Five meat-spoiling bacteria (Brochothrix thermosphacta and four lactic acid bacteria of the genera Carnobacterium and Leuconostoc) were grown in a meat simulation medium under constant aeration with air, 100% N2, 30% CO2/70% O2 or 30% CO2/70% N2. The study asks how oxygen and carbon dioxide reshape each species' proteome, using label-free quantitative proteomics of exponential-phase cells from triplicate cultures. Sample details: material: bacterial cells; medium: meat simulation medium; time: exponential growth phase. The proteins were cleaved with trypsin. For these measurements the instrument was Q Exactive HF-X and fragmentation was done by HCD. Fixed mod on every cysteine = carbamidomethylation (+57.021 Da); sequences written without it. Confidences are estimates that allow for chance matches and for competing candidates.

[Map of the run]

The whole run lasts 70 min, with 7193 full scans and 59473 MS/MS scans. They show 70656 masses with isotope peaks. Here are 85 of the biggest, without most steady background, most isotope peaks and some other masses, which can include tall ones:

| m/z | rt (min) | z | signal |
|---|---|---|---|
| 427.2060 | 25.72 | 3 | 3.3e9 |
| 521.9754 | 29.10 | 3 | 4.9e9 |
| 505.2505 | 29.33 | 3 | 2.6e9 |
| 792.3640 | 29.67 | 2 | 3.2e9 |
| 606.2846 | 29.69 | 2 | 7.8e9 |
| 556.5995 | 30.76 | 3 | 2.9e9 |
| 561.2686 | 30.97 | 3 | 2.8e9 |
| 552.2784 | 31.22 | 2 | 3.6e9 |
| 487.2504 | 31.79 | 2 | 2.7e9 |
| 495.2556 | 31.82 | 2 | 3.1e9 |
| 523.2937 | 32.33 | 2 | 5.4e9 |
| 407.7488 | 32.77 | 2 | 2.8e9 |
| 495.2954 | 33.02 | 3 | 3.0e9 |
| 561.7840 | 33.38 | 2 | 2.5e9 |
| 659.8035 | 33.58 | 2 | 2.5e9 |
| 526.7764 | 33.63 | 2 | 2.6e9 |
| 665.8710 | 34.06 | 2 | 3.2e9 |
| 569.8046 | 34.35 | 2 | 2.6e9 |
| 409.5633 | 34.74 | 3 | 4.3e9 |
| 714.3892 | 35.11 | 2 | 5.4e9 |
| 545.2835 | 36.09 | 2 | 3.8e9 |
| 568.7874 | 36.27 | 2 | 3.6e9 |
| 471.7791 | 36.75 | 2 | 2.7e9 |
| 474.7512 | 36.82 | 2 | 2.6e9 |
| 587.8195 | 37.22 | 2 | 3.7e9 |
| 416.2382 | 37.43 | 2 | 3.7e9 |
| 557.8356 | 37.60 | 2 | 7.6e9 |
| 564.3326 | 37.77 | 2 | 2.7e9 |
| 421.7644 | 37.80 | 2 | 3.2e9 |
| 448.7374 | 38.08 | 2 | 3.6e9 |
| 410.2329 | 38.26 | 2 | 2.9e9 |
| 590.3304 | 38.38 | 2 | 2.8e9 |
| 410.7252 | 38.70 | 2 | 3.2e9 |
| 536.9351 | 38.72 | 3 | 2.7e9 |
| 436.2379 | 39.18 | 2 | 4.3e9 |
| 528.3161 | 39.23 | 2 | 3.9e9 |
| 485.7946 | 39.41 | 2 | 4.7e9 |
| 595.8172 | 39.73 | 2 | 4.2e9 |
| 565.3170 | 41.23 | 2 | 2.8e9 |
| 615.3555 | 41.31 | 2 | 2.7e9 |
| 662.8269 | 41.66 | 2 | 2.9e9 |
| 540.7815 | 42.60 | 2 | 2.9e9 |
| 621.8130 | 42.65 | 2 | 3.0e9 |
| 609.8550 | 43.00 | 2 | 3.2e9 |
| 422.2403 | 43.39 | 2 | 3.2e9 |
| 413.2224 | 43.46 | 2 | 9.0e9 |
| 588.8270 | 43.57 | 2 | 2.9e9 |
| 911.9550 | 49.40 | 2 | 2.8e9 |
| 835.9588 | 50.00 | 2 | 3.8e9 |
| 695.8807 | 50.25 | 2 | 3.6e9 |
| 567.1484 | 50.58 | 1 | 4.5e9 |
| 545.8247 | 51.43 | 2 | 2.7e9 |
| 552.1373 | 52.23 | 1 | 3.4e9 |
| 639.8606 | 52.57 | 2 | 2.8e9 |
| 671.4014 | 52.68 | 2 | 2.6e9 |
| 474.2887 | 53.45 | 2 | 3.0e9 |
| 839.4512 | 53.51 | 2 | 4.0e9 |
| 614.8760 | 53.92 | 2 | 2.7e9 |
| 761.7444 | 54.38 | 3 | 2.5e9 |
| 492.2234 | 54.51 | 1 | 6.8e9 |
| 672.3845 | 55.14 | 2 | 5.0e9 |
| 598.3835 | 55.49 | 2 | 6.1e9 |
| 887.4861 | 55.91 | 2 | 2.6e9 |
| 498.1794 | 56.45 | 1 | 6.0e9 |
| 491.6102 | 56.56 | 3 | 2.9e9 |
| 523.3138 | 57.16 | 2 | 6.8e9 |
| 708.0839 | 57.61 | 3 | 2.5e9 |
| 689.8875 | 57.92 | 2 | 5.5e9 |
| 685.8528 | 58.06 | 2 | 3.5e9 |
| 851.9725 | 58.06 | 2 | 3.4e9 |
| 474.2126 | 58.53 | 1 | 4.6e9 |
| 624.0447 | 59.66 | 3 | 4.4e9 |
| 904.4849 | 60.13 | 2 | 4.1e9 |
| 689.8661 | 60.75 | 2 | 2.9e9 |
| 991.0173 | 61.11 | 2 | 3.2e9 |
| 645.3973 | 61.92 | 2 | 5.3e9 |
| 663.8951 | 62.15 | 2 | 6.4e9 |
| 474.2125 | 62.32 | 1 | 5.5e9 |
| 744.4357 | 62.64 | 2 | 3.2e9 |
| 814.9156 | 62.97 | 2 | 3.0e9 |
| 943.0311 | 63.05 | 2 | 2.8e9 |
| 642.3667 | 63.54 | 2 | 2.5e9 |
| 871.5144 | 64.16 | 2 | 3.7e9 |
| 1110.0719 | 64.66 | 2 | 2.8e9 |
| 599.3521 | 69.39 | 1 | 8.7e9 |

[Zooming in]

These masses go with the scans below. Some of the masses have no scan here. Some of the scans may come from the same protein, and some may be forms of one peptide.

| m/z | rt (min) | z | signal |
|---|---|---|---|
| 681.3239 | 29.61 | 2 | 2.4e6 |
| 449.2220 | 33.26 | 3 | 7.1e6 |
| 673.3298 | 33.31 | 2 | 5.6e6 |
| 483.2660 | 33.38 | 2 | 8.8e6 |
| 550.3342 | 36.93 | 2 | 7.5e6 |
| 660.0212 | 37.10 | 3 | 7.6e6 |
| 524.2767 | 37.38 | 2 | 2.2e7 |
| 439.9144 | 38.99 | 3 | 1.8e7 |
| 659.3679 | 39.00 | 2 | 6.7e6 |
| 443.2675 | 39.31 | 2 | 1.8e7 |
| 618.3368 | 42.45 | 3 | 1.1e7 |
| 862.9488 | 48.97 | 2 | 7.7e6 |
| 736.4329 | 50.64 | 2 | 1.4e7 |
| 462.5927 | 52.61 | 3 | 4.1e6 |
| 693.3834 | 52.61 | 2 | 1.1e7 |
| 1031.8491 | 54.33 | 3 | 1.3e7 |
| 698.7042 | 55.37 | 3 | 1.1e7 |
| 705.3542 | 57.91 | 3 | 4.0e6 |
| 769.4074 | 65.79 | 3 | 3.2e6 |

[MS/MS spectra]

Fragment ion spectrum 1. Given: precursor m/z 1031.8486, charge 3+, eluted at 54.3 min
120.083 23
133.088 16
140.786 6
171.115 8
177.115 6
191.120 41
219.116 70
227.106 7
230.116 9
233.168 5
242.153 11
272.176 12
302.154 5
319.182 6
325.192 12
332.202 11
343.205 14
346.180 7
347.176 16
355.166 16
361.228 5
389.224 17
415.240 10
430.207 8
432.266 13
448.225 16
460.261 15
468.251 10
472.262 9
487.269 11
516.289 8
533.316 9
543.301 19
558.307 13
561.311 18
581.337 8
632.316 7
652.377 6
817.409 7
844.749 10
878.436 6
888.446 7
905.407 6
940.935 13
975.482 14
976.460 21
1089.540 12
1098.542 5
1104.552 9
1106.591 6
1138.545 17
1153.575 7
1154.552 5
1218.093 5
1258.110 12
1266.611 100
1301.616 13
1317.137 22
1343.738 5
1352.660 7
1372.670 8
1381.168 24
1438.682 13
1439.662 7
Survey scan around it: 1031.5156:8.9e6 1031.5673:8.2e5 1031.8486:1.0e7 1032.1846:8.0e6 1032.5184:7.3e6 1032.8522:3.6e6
Best hit: AFIGATPEQLLAAENQHYYSACVAGSAPR isolated at M+1
How sure: near certain, 99%
Protein: isochorismate synthase (MX635_02480, A0AAW8RAE1)
Peaks accounted for: y23²⁺ at 1266.611; b2 at 219.116; a2 at 191.120; y26²⁺ at 1381.168; F immonium at 120.083; y24²⁺ at 1317.137; y18²⁺ at 976.460; b6-H2O at 543.301; b6 at 561.311; y11 at 1138.545; b4 at 389.224; int PEQ at 355.166; b5 at 460.261; int IGAT at 343.205; y10 at 975.482; a5 at 432.266; y6 at 558.307; y17²⁺ at 940.935; y13 at 1438.682; y12 at 1301.616; y20²⁺ at 1089.540; y2 at 272.176; y23-NH3²⁺ at 1258.110; y5 at 487.269; int QL at 242.153; b3 at 332.202; int PEQL at 468.251; int GAT at 230.116; a6 at 533.316; int IG at 171.115; y26-NH3²⁺ at 1372.670; int PEQLL at 581.337; y21²⁺ at 1153.575; y8 at 817.409; int PE at 227.106; y25²⁺ at 1352.660; y9 at 888.446; int PEQLLA at 652.377; y16²⁺ at 905.407; a4 at 361.228; y22²⁺ at 1218.093

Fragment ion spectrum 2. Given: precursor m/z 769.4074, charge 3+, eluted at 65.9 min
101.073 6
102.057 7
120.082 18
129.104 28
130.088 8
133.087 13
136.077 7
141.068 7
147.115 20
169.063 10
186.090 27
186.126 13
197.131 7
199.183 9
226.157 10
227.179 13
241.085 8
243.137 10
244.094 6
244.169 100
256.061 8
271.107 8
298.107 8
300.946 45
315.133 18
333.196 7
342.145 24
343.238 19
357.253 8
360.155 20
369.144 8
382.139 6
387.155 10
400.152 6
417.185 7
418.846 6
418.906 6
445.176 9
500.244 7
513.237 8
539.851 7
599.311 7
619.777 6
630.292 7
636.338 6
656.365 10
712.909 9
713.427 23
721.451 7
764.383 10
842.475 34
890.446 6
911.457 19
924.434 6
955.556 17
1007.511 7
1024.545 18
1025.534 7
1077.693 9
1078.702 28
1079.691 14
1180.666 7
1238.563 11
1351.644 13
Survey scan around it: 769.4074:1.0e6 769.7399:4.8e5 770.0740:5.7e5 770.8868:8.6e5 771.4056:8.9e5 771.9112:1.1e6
Best hit: ANEFFGKWEELLEEQIVPK
How sure: near certain, 99%
Protein: isochorismate synthase (MX635_02480, A0AAW8RAE1)
Peaks accounted for: y2 at 244.169; y7 at 842.475; y1-H2O at 129.104; b2 at 186.090; y6 at 713.427; y1 at 147.115; y3 at 343.238; F immonium at 120.082; b3 at 315.133; y8 at 955.556; int GK at 186.126; b11 at 1351.644; int LL at 227.179; b10 at 1238.563; int EEQ at 387.155; int EL at 243.137; y2-H2O at 226.157; b2-NH3 at 169.063; b4-NH3 at 445.176; int LL-CO at 199.183; int EEQ-H2O at 369.144; y1-NH3 at 130.088; b3-NH3 at 298.107; int LEEQ at 500.244; E immonium at 102.057; int VP at 197.131; y10-NH3 at 1180.666; int FGK at 333.196; int NE at 244.094; b10²⁺ at 619.777; Q immonium at 101.073

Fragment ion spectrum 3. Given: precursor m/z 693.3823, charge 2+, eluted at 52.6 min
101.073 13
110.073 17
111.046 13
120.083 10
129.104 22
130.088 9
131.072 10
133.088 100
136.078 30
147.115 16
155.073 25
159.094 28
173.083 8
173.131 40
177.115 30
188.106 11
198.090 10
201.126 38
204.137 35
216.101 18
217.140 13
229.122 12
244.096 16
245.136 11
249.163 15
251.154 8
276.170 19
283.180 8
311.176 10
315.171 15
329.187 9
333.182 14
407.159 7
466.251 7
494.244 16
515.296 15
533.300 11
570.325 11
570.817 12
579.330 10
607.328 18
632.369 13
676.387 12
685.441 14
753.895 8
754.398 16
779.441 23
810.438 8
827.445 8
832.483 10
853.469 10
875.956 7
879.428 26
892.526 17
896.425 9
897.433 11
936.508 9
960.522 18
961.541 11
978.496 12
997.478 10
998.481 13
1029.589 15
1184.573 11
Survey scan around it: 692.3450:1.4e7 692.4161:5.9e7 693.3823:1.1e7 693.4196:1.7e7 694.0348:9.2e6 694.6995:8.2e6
Best hit: DIQHLFVTVEGK
How sure: near certain, 99%
Protein: isochorismate synthase (MX635_02480, A0AAW8RAE1)
Peaks accounted for: a2 at 201.126; y2 at 204.137; y7 at 779.441; y1-H2O at 129.104; b5 at 607.328; y8 at 892.526; H immonium at 110.073; b4 at 494.244; b6 at 754.398; y1 at 147.115; y3-H2O at 315.171; y9 at 1029.589; y9²⁺ at 515.296; y3 at 333.182; y6 at 632.369; Q immonium at 101.073; b2 at 229.122; y10-NH3²⁺ at 570.817; y5 at 533.300; y10-H2O²⁺ at 570.325; F immonium at 120.083; b7 at 853.469; y10²⁺ at 579.330; y1-NH3 at 130.088; a3 at 329.187; b8-H2O at 936.508; a4 at 466.251

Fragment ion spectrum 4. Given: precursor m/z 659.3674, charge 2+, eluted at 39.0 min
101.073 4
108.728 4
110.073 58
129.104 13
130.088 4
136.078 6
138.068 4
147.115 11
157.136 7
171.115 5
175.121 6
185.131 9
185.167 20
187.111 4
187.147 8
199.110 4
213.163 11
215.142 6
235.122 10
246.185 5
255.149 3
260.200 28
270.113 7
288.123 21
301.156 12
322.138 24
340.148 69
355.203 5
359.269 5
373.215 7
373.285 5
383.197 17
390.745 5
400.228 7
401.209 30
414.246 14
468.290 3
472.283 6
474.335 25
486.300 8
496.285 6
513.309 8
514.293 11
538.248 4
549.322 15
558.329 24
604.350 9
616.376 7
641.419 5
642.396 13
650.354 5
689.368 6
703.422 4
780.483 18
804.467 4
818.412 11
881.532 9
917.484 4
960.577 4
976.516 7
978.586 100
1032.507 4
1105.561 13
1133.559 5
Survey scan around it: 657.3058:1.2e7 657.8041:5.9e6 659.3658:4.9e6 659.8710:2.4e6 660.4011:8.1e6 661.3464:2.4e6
Best hit: AMHPTPALGGLPR
How sure: very likely, 90%
Protein: isochorismate synthase (MX635_02480, A0AAW8RAE1)
Peaks accounted for: y10 at 978.586; b3 at 340.148; H immonium at 110.073; b8-H2O²⁺ at 401.209; y11²⁺ at 558.329; b3-H2O at 322.138; y8 at 780.483; y11-H2O²⁺ at 549.322; int HP at 235.122; y9 at 881.532; y1 at 175.121; y8²⁺ at 390.745; int LG at 171.115; int PT at 199.110; y10-H2O at 960.577; b5 at 538.248; y2-NH3 at 255.149
Another precursor seems to contribute: LATDVENDVSVR/2 at m/z 659.34, with b2 at 185.131; y6 at 689.368; y7 at 818.412; y8 at 917.484; y9 at 1032.507; y10 at 1133.559

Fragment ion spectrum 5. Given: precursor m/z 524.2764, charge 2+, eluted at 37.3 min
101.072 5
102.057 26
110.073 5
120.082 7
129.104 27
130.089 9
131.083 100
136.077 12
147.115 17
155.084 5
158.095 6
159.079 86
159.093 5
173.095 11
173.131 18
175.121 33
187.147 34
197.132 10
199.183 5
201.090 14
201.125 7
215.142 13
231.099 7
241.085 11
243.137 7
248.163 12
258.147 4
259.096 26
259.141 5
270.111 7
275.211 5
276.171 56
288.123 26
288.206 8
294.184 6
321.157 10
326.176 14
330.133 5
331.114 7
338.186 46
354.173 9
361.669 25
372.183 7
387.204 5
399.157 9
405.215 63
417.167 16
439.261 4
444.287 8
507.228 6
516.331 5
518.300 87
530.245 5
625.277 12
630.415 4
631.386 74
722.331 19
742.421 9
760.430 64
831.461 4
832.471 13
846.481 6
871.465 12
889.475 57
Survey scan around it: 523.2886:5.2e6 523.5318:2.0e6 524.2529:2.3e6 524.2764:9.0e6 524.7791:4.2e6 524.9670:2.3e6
Best hit: SAEELIETR
How sure: near certain, 99%
Protein: isochorismate synthase (MX635_02480, A0AAW8RAE1)
Peaks accounted for: a2 at 131.083; y4 at 518.300; b2 at 159.079; y5 at 631.386; y6 at 760.430; y3 at 405.215; y7 at 889.475; y2 at 276.171; y1 at 175.121; b3 at 288.123; E immonium at 102.057; int EE at 259.096; b4 at 417.167; int AE at 201.090; int EL-CO at 215.142; y7-H2O at 871.465; int AE-CO at 173.095; int EE-H2O at 241.085; y6-H2O at 742.421; int EEL-H2O at 354.173; b4-H2O at 399.157; int ET at 231.099; int EL at 243.137; int EEL at 372.183; b3-H2O at 270.111; y1-NH3 at 158.095; int AEE at 330.133; y3-H2O at 387.204; y2-NH3 at 259.141

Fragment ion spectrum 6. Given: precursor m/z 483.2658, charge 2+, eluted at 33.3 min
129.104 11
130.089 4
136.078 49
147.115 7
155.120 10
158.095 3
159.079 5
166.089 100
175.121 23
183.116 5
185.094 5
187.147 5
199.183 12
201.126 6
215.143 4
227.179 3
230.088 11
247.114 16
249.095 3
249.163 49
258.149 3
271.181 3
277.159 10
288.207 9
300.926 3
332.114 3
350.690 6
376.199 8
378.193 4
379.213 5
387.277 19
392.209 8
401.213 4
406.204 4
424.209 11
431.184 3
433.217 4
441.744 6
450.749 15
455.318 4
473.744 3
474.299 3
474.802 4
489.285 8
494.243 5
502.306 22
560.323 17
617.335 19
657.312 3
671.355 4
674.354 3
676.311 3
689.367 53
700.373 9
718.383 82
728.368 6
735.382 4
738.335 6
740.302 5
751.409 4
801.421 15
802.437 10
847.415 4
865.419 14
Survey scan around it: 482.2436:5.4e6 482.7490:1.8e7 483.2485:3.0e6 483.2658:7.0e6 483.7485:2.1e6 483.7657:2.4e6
Best hit: YIEAISNR
How sure: very likely, 90%
Protein: TetR/AcrR family transcriptional regulator (CKN69_05450, A0A5F0N1D6)
Peaks accounted for: y6 at 689.367; a2 at 249.163; Y immonium at 136.078; y1 at 175.121; y5 at 560.323; b2 at 277.159; y3 at 376.199; y4 at 489.285; b3 at 406.204; y6-H2O at 671.355; y1-NH3 at 158.095
Another precursor seems to contribute: VM[Oxidation]TDDVIR/2 at m/z 482.75, with b2 at 247.114; y2 at 288.207; y3 at 387.277; y4 at 502.306; y5 at 617.335; y6 at 718.383; y7 at 865.419

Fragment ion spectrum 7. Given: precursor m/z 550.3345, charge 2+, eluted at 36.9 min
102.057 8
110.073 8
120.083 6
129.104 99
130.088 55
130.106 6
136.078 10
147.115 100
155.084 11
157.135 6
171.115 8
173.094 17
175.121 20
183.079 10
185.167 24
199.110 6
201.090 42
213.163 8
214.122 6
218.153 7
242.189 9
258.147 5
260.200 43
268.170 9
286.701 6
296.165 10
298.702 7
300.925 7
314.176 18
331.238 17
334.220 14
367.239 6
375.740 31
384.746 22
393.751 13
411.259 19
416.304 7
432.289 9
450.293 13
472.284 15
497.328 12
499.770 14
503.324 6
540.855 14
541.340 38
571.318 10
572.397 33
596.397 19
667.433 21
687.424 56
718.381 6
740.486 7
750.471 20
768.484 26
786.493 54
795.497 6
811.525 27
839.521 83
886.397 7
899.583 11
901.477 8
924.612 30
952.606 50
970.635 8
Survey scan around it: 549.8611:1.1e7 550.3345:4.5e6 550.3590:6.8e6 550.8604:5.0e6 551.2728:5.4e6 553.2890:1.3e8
Best hit: EAIVDGVIKR
How sure: near certain, 99%
Protein: TetR/AcrR family transcriptional regulator (CKN69_05450, A0A5F0N1D6)
Peaks accounted for: y6 at 687.424; y7 at 786.493; y9-H2O at 952.606; b2 at 201.090; y5 at 572.397; y7-H2O at 768.484; y7-H2O²⁺ at 384.746; y1 at 175.121; b3 at 314.176; a2 at 173.094; y7²⁺ at 393.751; y8²⁺ at 450.293; y8 at 899.583; b3-H2O at 296.165; b2-H2O at 183.079; a1 at 102.057; y3 at 416.304; y5²⁺ at 286.701

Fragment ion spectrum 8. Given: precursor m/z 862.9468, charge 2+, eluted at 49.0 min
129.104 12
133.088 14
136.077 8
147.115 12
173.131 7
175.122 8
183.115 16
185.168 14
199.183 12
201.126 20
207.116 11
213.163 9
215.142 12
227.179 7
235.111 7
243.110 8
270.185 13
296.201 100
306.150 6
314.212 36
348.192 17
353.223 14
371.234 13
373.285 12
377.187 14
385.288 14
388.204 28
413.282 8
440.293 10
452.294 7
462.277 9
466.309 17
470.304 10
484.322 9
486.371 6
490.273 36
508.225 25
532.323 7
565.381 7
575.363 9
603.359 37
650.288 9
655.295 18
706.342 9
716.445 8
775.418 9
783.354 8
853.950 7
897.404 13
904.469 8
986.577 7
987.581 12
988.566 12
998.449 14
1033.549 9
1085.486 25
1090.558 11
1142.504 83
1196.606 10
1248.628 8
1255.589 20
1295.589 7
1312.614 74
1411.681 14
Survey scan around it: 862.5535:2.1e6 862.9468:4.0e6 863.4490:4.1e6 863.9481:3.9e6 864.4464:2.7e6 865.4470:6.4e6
Best hit: VTLVGLGSTNQFCSNK
How sure: near certain, 99%
Protein: isochorismate synthase (MX635_02480, A0AAW8RAE1)
Peaks accounted for: b3-H2O at 296.201; y10 at 1142.504; y12 at 1312.614; b3 at 314.212; y4 at 508.225; y9 at 1085.486; y11 at 1255.589; b2 at 201.126; y5 at 655.295; y3 at 348.192; b2-H2O at 183.115; a4 at 385.288; int LV-CO at 185.168; y8 at 998.449; y13 at 1411.681; int LVG at 270.185; y7 at 897.404; int TLVG at 371.234; y1-H2O at 129.104; int TL at 215.142; y1 at 147.115; b5 at 470.304; int LV at 213.163; y13²⁺ at 706.342; b4 at 413.282; y6 at 783.354; int NQ at 243.110; a2 at 173.131; b6-H2O at 565.381; b5-H2O at 452.294; y12-NH3 at 1295.589; parent-H2O²⁺ at 853.950

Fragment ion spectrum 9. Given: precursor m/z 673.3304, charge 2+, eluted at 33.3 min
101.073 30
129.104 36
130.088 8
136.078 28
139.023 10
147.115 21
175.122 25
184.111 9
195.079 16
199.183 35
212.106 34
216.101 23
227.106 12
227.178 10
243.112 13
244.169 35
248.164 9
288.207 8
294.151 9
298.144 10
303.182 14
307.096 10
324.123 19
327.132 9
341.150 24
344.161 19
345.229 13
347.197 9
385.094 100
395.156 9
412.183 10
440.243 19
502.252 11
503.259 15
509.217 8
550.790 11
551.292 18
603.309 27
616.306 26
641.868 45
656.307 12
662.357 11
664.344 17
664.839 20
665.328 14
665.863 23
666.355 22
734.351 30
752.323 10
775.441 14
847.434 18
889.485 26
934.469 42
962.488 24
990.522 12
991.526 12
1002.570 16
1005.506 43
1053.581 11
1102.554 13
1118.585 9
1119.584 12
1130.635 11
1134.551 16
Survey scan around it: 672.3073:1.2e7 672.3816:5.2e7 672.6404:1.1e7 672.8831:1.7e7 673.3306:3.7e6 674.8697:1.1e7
Best hit: NPEASLMYHQR
How sure: near certain, 99%
Protein: YfcC family protein (MX635_04535, A0AAW8R9T3)
Peaks accounted for: y8 at 1005.506; y7 at 934.469; b2 at 212.106; y5 at 734.351; Q immonium at 101.073; Y immonium at 136.078; y4 at 603.309; y10²⁺ at 616.306; y1 at 175.122; b3 at 341.150; b3-NH3 at 324.123; y3 at 440.243; y6 at 847.434; b2-NH3 at 195.079; y9 at 1134.551; y8²⁺ at 503.259; y2 at 303.182; int PEA at 298.144; a2 at 184.111

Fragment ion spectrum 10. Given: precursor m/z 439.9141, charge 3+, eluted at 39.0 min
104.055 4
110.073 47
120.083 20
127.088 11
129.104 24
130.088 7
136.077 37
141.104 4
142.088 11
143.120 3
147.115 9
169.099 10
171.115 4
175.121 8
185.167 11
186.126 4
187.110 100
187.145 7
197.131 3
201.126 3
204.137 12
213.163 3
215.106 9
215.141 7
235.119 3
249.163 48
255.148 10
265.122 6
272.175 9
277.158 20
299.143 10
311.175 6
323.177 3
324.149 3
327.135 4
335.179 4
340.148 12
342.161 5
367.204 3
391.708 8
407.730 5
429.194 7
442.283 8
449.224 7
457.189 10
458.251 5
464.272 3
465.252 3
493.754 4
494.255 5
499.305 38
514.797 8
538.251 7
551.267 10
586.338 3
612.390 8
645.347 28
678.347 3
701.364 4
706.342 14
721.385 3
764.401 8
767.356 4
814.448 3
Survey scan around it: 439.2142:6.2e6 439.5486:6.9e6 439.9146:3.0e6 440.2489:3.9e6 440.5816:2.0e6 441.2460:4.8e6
Same neutral mass as scan 4, in a different charge state and at about the same time. Shared peaks include that scan's b3, b5 and y1.
Best hit: AMHPTPALGGLPR
How sure: near certain, 99%
Protein: isochorismate synthase (MX635_02480, A0AAW8RAE1)
Peaks accounted for: H immonium at 110.073; y5 at 499.305; b7 at 706.342; b3 at 340.148; y2-NH3 at 255.148; y2 at 272.175; y4 at 442.283; y1 at 175.121; y6 at 612.390; b5 at 538.251; M immonium at 104.055; int PTPA at 367.204; a7 at 678.347

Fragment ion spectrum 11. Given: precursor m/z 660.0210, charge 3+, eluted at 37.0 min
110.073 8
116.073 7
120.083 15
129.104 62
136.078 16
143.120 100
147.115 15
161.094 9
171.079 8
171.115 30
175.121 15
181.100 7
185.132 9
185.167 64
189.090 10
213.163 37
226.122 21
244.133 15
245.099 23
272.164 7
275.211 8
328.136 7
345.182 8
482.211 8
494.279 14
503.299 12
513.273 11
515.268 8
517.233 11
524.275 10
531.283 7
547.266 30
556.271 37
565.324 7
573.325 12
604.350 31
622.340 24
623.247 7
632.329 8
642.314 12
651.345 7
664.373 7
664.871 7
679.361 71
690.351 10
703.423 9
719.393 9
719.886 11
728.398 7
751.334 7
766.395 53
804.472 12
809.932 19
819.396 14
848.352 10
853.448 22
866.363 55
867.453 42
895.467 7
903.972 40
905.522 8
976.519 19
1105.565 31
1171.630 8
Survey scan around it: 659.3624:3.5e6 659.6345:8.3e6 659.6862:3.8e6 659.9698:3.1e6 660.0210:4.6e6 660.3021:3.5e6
Best hit: GITSYQGVHEFNQQLKK isolated at M+1
How sure: near certain, 99%
Protein: isochorismate synthase (MX635_02480, A0AAW8RAE1)
Peaks accounted for: a2 at 143.120; y1-H2O at 129.104; y15²⁺ at 903.972; b2 at 171.115; y14²⁺ at 853.448; y13²⁺ at 809.932; Y immonium at 136.078; F immonium at 120.083; y1 at 147.115; y12-NH3²⁺ at 719.886; y12-H2O²⁺ at 719.393; H immonium at 110.073; y2 at 275.211; y9 at 1171.630; y11²⁺+i at 664.871; y11²⁺ at 664.373; y12²⁺ at 728.398; b3 at 272.164; y15-NH3²⁺ at 895.467

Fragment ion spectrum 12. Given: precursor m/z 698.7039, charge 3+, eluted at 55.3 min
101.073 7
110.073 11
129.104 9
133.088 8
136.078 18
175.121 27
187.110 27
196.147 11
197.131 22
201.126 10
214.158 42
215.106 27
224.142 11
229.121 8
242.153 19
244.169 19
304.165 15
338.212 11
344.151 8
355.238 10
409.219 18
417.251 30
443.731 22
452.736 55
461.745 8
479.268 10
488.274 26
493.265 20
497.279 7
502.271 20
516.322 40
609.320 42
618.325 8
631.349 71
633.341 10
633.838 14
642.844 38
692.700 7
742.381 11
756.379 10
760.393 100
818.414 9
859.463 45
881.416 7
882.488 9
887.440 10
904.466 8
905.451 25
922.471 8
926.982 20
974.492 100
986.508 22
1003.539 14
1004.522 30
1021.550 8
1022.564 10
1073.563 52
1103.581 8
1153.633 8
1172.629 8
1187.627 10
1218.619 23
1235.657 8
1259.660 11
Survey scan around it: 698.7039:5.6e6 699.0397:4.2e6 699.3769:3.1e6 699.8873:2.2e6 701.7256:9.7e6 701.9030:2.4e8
Best hit: QLLVEHDSVVDVEDVLER
How sure: near certain, 99%
Protein: isochorismate synthase (MX635_02480, A0AAW8RAE1)
Peaks accounted for: y6 at 760.393; y8 at 974.492; y5 at 631.349; b8-H2O²⁺ at 452.736; y9 at 1073.563; y7 at 859.463; b11-H2O²⁺ at 609.320; a2 at 214.158; y4 at 516.322; b9-NH3 at 1004.522; y3 at 417.251; int SV at 187.110; y1 at 175.121; int VD at 215.106; b8-NH3 at 905.451; b11-NH3 at 1218.619; y16²⁺ at 926.982; b9-H2O²⁺ at 502.271; b2 at 242.153; b7-H2O²⁺ at 409.219; y2 at 304.165; b9-H2O at 1003.539; y11 at 1259.660; b2-H2O at 224.142; b3-NH3 at 338.212; H immonium at 110.073; y6-H2O at 742.381; int LVEH at 479.268; y13²⁺ at 756.379; int VE-CO at 201.126; b3 at 355.238; b7-NH3 at 818.414; b9 at 1021.550; y10 at 1172.629; b10-NH3 at 1103.581; b11²⁺ at 618.325; int DVE at 344.151; b8²⁺ at 461.745; b8-H2O at 904.466; int VE at 229.121; b8 at 922.471; a1 at 101.073; parent-H2O³⁺ at 692.700

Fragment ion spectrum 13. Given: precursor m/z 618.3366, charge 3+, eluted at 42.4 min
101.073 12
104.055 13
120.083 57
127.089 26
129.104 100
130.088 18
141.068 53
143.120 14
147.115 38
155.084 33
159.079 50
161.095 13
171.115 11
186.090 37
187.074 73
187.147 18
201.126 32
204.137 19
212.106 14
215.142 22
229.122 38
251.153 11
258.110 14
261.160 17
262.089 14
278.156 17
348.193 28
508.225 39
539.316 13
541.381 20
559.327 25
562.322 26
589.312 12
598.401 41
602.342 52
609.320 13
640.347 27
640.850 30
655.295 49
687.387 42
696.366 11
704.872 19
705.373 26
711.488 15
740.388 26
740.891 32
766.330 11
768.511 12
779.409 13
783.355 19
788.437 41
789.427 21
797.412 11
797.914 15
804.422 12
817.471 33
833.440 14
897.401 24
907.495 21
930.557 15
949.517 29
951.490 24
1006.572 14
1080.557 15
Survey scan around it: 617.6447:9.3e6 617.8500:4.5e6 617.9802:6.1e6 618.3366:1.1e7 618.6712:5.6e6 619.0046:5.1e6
Against scan 8, this peptide measures about 128.11 Da heavier. Recurring here: scan 8's y1, y3, y4, y5, y6 and y7. Shifted by that mass: scan 8's b4 to 541.381 (b5 here), b5 to 598.401 (b6 here).
Best hit: KVTLVGLGSTNQFCSNK
How sure: very likely, 90%
Protein: isochorismate synthase (MX635_02480, A0AAW8RAE1)
Peaks accounted for: y1-H2O at 129.104; F immonium at 120.083; y5 at 655.295; b6 at 598.401; y4 at 508.225; y1 at 147.115; y3 at 348.193; y7 at 897.401; b5 at 541.381; y6 at 783.355; y1-NH3 at 130.088; y2 at 261.160; b7 at 711.488; b8 at 768.511; Q immonium at 101.073; y6-NH3 at 766.330
Another precursor seems to contribute: ADANAESDFLSKPVQMK/3 at m/z 617.65, with b2 at 187.074; b3 at 258.110; y2 at 278.156; y5 at 602.342; y7 at 817.471; y8 at 930.557

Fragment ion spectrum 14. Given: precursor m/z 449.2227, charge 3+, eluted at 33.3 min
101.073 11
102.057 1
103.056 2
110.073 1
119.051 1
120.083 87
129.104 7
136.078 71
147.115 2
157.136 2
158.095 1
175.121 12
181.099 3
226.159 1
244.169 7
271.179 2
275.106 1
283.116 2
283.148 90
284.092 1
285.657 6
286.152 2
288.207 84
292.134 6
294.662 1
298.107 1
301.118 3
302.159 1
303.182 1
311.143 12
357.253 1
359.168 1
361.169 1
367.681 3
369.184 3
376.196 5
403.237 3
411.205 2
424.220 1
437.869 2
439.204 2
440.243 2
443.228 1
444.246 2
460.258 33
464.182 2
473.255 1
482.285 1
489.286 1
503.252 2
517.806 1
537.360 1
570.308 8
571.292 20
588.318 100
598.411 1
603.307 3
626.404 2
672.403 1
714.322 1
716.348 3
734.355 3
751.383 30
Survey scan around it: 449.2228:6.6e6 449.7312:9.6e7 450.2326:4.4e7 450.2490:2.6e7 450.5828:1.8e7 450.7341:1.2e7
The same neutral mass as scan 9, at another charge and at about the same time. Shared peaks include scan 9's y1, y2, y3, y4, y5 and y8²⁺.
Best hit: NPEASLMYHQR
How sure: very likely, 90%
Protein: YfcC family protein (MX635_04535, A0AAW8R9T3)
Peaks accounted for: Y immonium at 136.078; y1 at 175.121; Q immonium at 101.073; y5²⁺ at 367.681; y5 at 734.355; y4 at 603.307; y2-NH3 at 286.152; y10³⁺ at 411.205; y3 at 440.243; y8²⁺ at 503.252; y1-NH3 at 158.095; y4²⁺ at 302.159; y5-NH3²⁺ at 359.168; y2 at 303.182; y6²⁺ at 424.220; H immonium at 110.073; E immonium at 102.057
Another precursor seems to contribute: FYQGDIR/2 at m/z 449.73, with y2 at 288.207; b2 at 311.143; y3 at 403.237; b3 at 439.204; y4 at 460.258; y5 at 588.318; y6 at 751.383

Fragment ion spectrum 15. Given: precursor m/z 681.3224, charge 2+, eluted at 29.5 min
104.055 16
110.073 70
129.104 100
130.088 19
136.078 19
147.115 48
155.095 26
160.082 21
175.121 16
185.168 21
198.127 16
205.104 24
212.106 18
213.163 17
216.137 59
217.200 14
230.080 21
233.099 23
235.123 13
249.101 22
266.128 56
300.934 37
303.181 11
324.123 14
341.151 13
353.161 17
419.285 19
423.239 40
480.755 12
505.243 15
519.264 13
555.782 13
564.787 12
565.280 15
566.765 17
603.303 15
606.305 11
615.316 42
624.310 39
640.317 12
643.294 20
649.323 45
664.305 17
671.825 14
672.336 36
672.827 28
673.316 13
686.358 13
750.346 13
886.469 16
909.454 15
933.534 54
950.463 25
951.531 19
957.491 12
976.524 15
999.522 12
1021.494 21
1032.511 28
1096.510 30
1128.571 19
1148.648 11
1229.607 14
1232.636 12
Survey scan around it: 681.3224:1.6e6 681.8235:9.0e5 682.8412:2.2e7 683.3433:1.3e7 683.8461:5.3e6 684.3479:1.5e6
Against scan 14, the neutral mass is about 15.98 Da heavier. Recurring here: scan 14's y1, y2 and y4. Moved by the same mass: that scan's y5 to 750.346.
Best hit: NPEASLM[Oxidation]YHQR
How sure: very likely, 90%
Protein: YfcC family protein (MX635_04535, A0AAW8R9T3)
Peaks accounted for: H immonium at 110.073; parent-CH4SO²⁺ at 649.323; y10²⁺ at 624.310; y7 at 950.463; y8 at 1021.494; Y immonium at 136.078; b2 at 212.106; y9-H2O²⁺ at 566.765; y7-CH4SO at 886.469; y1 at 175.121; M immonium at 104.055; y4 at 603.303; b3-NH3 at 324.123; y5 at 750.346; b3 at 341.151; y2 at 303.181

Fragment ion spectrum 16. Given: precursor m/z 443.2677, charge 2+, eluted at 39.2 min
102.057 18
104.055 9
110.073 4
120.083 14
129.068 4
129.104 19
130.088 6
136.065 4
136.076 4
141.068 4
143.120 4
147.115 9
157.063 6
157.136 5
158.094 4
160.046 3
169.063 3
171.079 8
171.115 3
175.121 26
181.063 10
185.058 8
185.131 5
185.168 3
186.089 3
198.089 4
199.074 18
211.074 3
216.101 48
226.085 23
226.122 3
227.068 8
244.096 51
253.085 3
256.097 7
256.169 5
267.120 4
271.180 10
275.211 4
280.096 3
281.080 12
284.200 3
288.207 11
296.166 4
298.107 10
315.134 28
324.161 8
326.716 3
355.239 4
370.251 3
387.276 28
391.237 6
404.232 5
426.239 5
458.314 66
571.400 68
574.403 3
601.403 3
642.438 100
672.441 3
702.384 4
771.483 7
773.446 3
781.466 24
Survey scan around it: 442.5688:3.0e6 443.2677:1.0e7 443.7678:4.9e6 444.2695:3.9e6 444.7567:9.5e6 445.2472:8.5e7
Best hit: NEALAVIR
How sure: near certain, 99%
Protein: isochorismate synthase (MX635_02480, A0AAW8RAE1)
Peaks accounted for: y6 at 642.438; y5 at 571.400; y4 at 458.314; b2 at 244.096; a2 at 216.101; b3 at 315.134; y3 at 387.276; y1 at 175.121; b2-H2O at 226.085; E immonium at 102.057; y2 at 288.207; b3-NH3 at 298.107; y2-NH3 at 271.180; b2-NH3 at 227.068; y7 at 771.483; int AL at 185.131; int AL-CO at 157.136; int ALA at 256.169; int ALAV at 355.239; y1-NH3 at 158.094; int AV-CO at 143.120; y3-NH3 at 370.251; int AV at 171.115; int LAV at 284.200

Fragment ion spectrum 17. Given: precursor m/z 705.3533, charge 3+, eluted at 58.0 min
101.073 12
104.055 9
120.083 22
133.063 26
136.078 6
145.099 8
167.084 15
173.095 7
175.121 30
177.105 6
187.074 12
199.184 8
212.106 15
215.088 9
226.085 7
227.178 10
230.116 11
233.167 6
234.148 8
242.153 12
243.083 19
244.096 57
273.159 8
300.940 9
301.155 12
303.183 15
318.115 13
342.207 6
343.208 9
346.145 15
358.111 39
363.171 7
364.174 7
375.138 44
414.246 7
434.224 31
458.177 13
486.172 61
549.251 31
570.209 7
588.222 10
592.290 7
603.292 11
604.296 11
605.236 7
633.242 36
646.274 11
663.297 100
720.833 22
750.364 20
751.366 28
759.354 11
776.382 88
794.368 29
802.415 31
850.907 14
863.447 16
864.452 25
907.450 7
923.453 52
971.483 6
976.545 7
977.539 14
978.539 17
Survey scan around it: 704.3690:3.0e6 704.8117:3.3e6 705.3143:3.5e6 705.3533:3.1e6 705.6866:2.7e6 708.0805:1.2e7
Best hit: ATGALLFGGFDFDPERGESK
How sure: very likely, 90%
Protein: isochorismate synthase (MX635_02480, A0AAW8RAE1)
Peaks accounted for: y7 at 802.415; y14²⁺ at 794.368; F immonium at 120.083; y13²⁺ at 720.833; b3-H2O at 212.106; y15²⁺ at 850.907; b4 at 301.155; b3 at 230.116; y2 at 234.148; a2 at 145.099; a4 at 273.159; b2 at 173.095; b5 at 414.246; y16²⁺ at 907.450; y18²⁺ at 971.483

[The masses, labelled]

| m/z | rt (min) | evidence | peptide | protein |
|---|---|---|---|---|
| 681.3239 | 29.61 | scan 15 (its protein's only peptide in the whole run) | NPEASLM[Oxidation]YHQR | YfcC family protein (A0AAW8R9T3) (rests on one peptide) |
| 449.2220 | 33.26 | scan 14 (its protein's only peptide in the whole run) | NPEASLMYHQR | YfcC family protein (A0AAW8R9T3) (rests on one peptide) |
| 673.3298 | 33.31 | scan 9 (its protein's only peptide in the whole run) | NPEASLMYHQR | YfcC family protein (A0AAW8R9T3) (rests on one peptide) |
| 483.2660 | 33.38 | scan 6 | YIEAISNR | TetR/AcrR family transcriptional regulator (A0A5F0N1D6) |
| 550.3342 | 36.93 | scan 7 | EAIVDGVIKR | TetR/AcrR family transcriptional regulator (A0A5F0N1D6) |
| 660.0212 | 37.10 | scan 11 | GITSYQGVHEFNQQLKK isolated at M+1 | isochorismate synthase (A0AAW8RAE1) |
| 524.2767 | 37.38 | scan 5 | SAEELIETR | isochorismate synthase (A0AAW8RAE1) |
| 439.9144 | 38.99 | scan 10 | AMHPTPALGGLPR | isochorismate synthase (A0AAW8RAE1) |
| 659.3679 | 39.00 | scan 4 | AMHPTPALGGLPR | isochorismate synthase (A0AAW8RAE1) |
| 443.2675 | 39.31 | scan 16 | NEALAVIR | isochorismate synthase (A0AAW8RAE1) |
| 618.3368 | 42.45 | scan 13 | KVTLVGLGSTNQFCSNK | isochorismate synthase (A0AAW8RAE1) |
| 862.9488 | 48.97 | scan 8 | VTLVGLGSTNQFCSNK | isochorismate synthase (A0AAW8RAE1) |
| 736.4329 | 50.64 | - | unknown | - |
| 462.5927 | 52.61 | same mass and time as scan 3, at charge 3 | DIQHLFVTVEGK | isochorismate synthase (A0AAW8RAE1) |
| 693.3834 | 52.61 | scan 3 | DIQHLFVTVEGK | isochorismate synthase (A0AAW8RAE1) |
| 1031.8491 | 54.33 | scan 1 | AFIGATPEQLLAAENQHYYSACVAGSAPR isolated at M+1 | isochorismate synthase (A0AAW8RAE1) |
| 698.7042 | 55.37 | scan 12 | QLLVEHDSVVDVEDVLER | isochorismate synthase (A0AAW8RAE1) |
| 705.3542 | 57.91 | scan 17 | ATGALLFGGFDFDPERGESK | isochorismate synthase (A0AAW8RAE1) |
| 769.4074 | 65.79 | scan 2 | ANEFFGKWEELLEEQIVPK | isochorismate synthase (A0AAW8RAE1) |

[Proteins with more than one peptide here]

- Scans 1, 2, 3, 4, 5, 8, 10, 11, 12, 13, 16 and 17: 11 peptides of isochorismate synthase (MX635_02480, A0AAW8RAE1). These scans cover residues 59-92, 102-121, 163-181, 223-240, 259-287, 342-353, 366-386 and 439-447 of its 463 residues.
- Scans 6 and 7: 2 peptides of TetR/AcrR family transcriptional regulator (CKN69_05450, A0A5F0N1D6). These scans cover residues 55-64 and 71-78 of its 218 residues.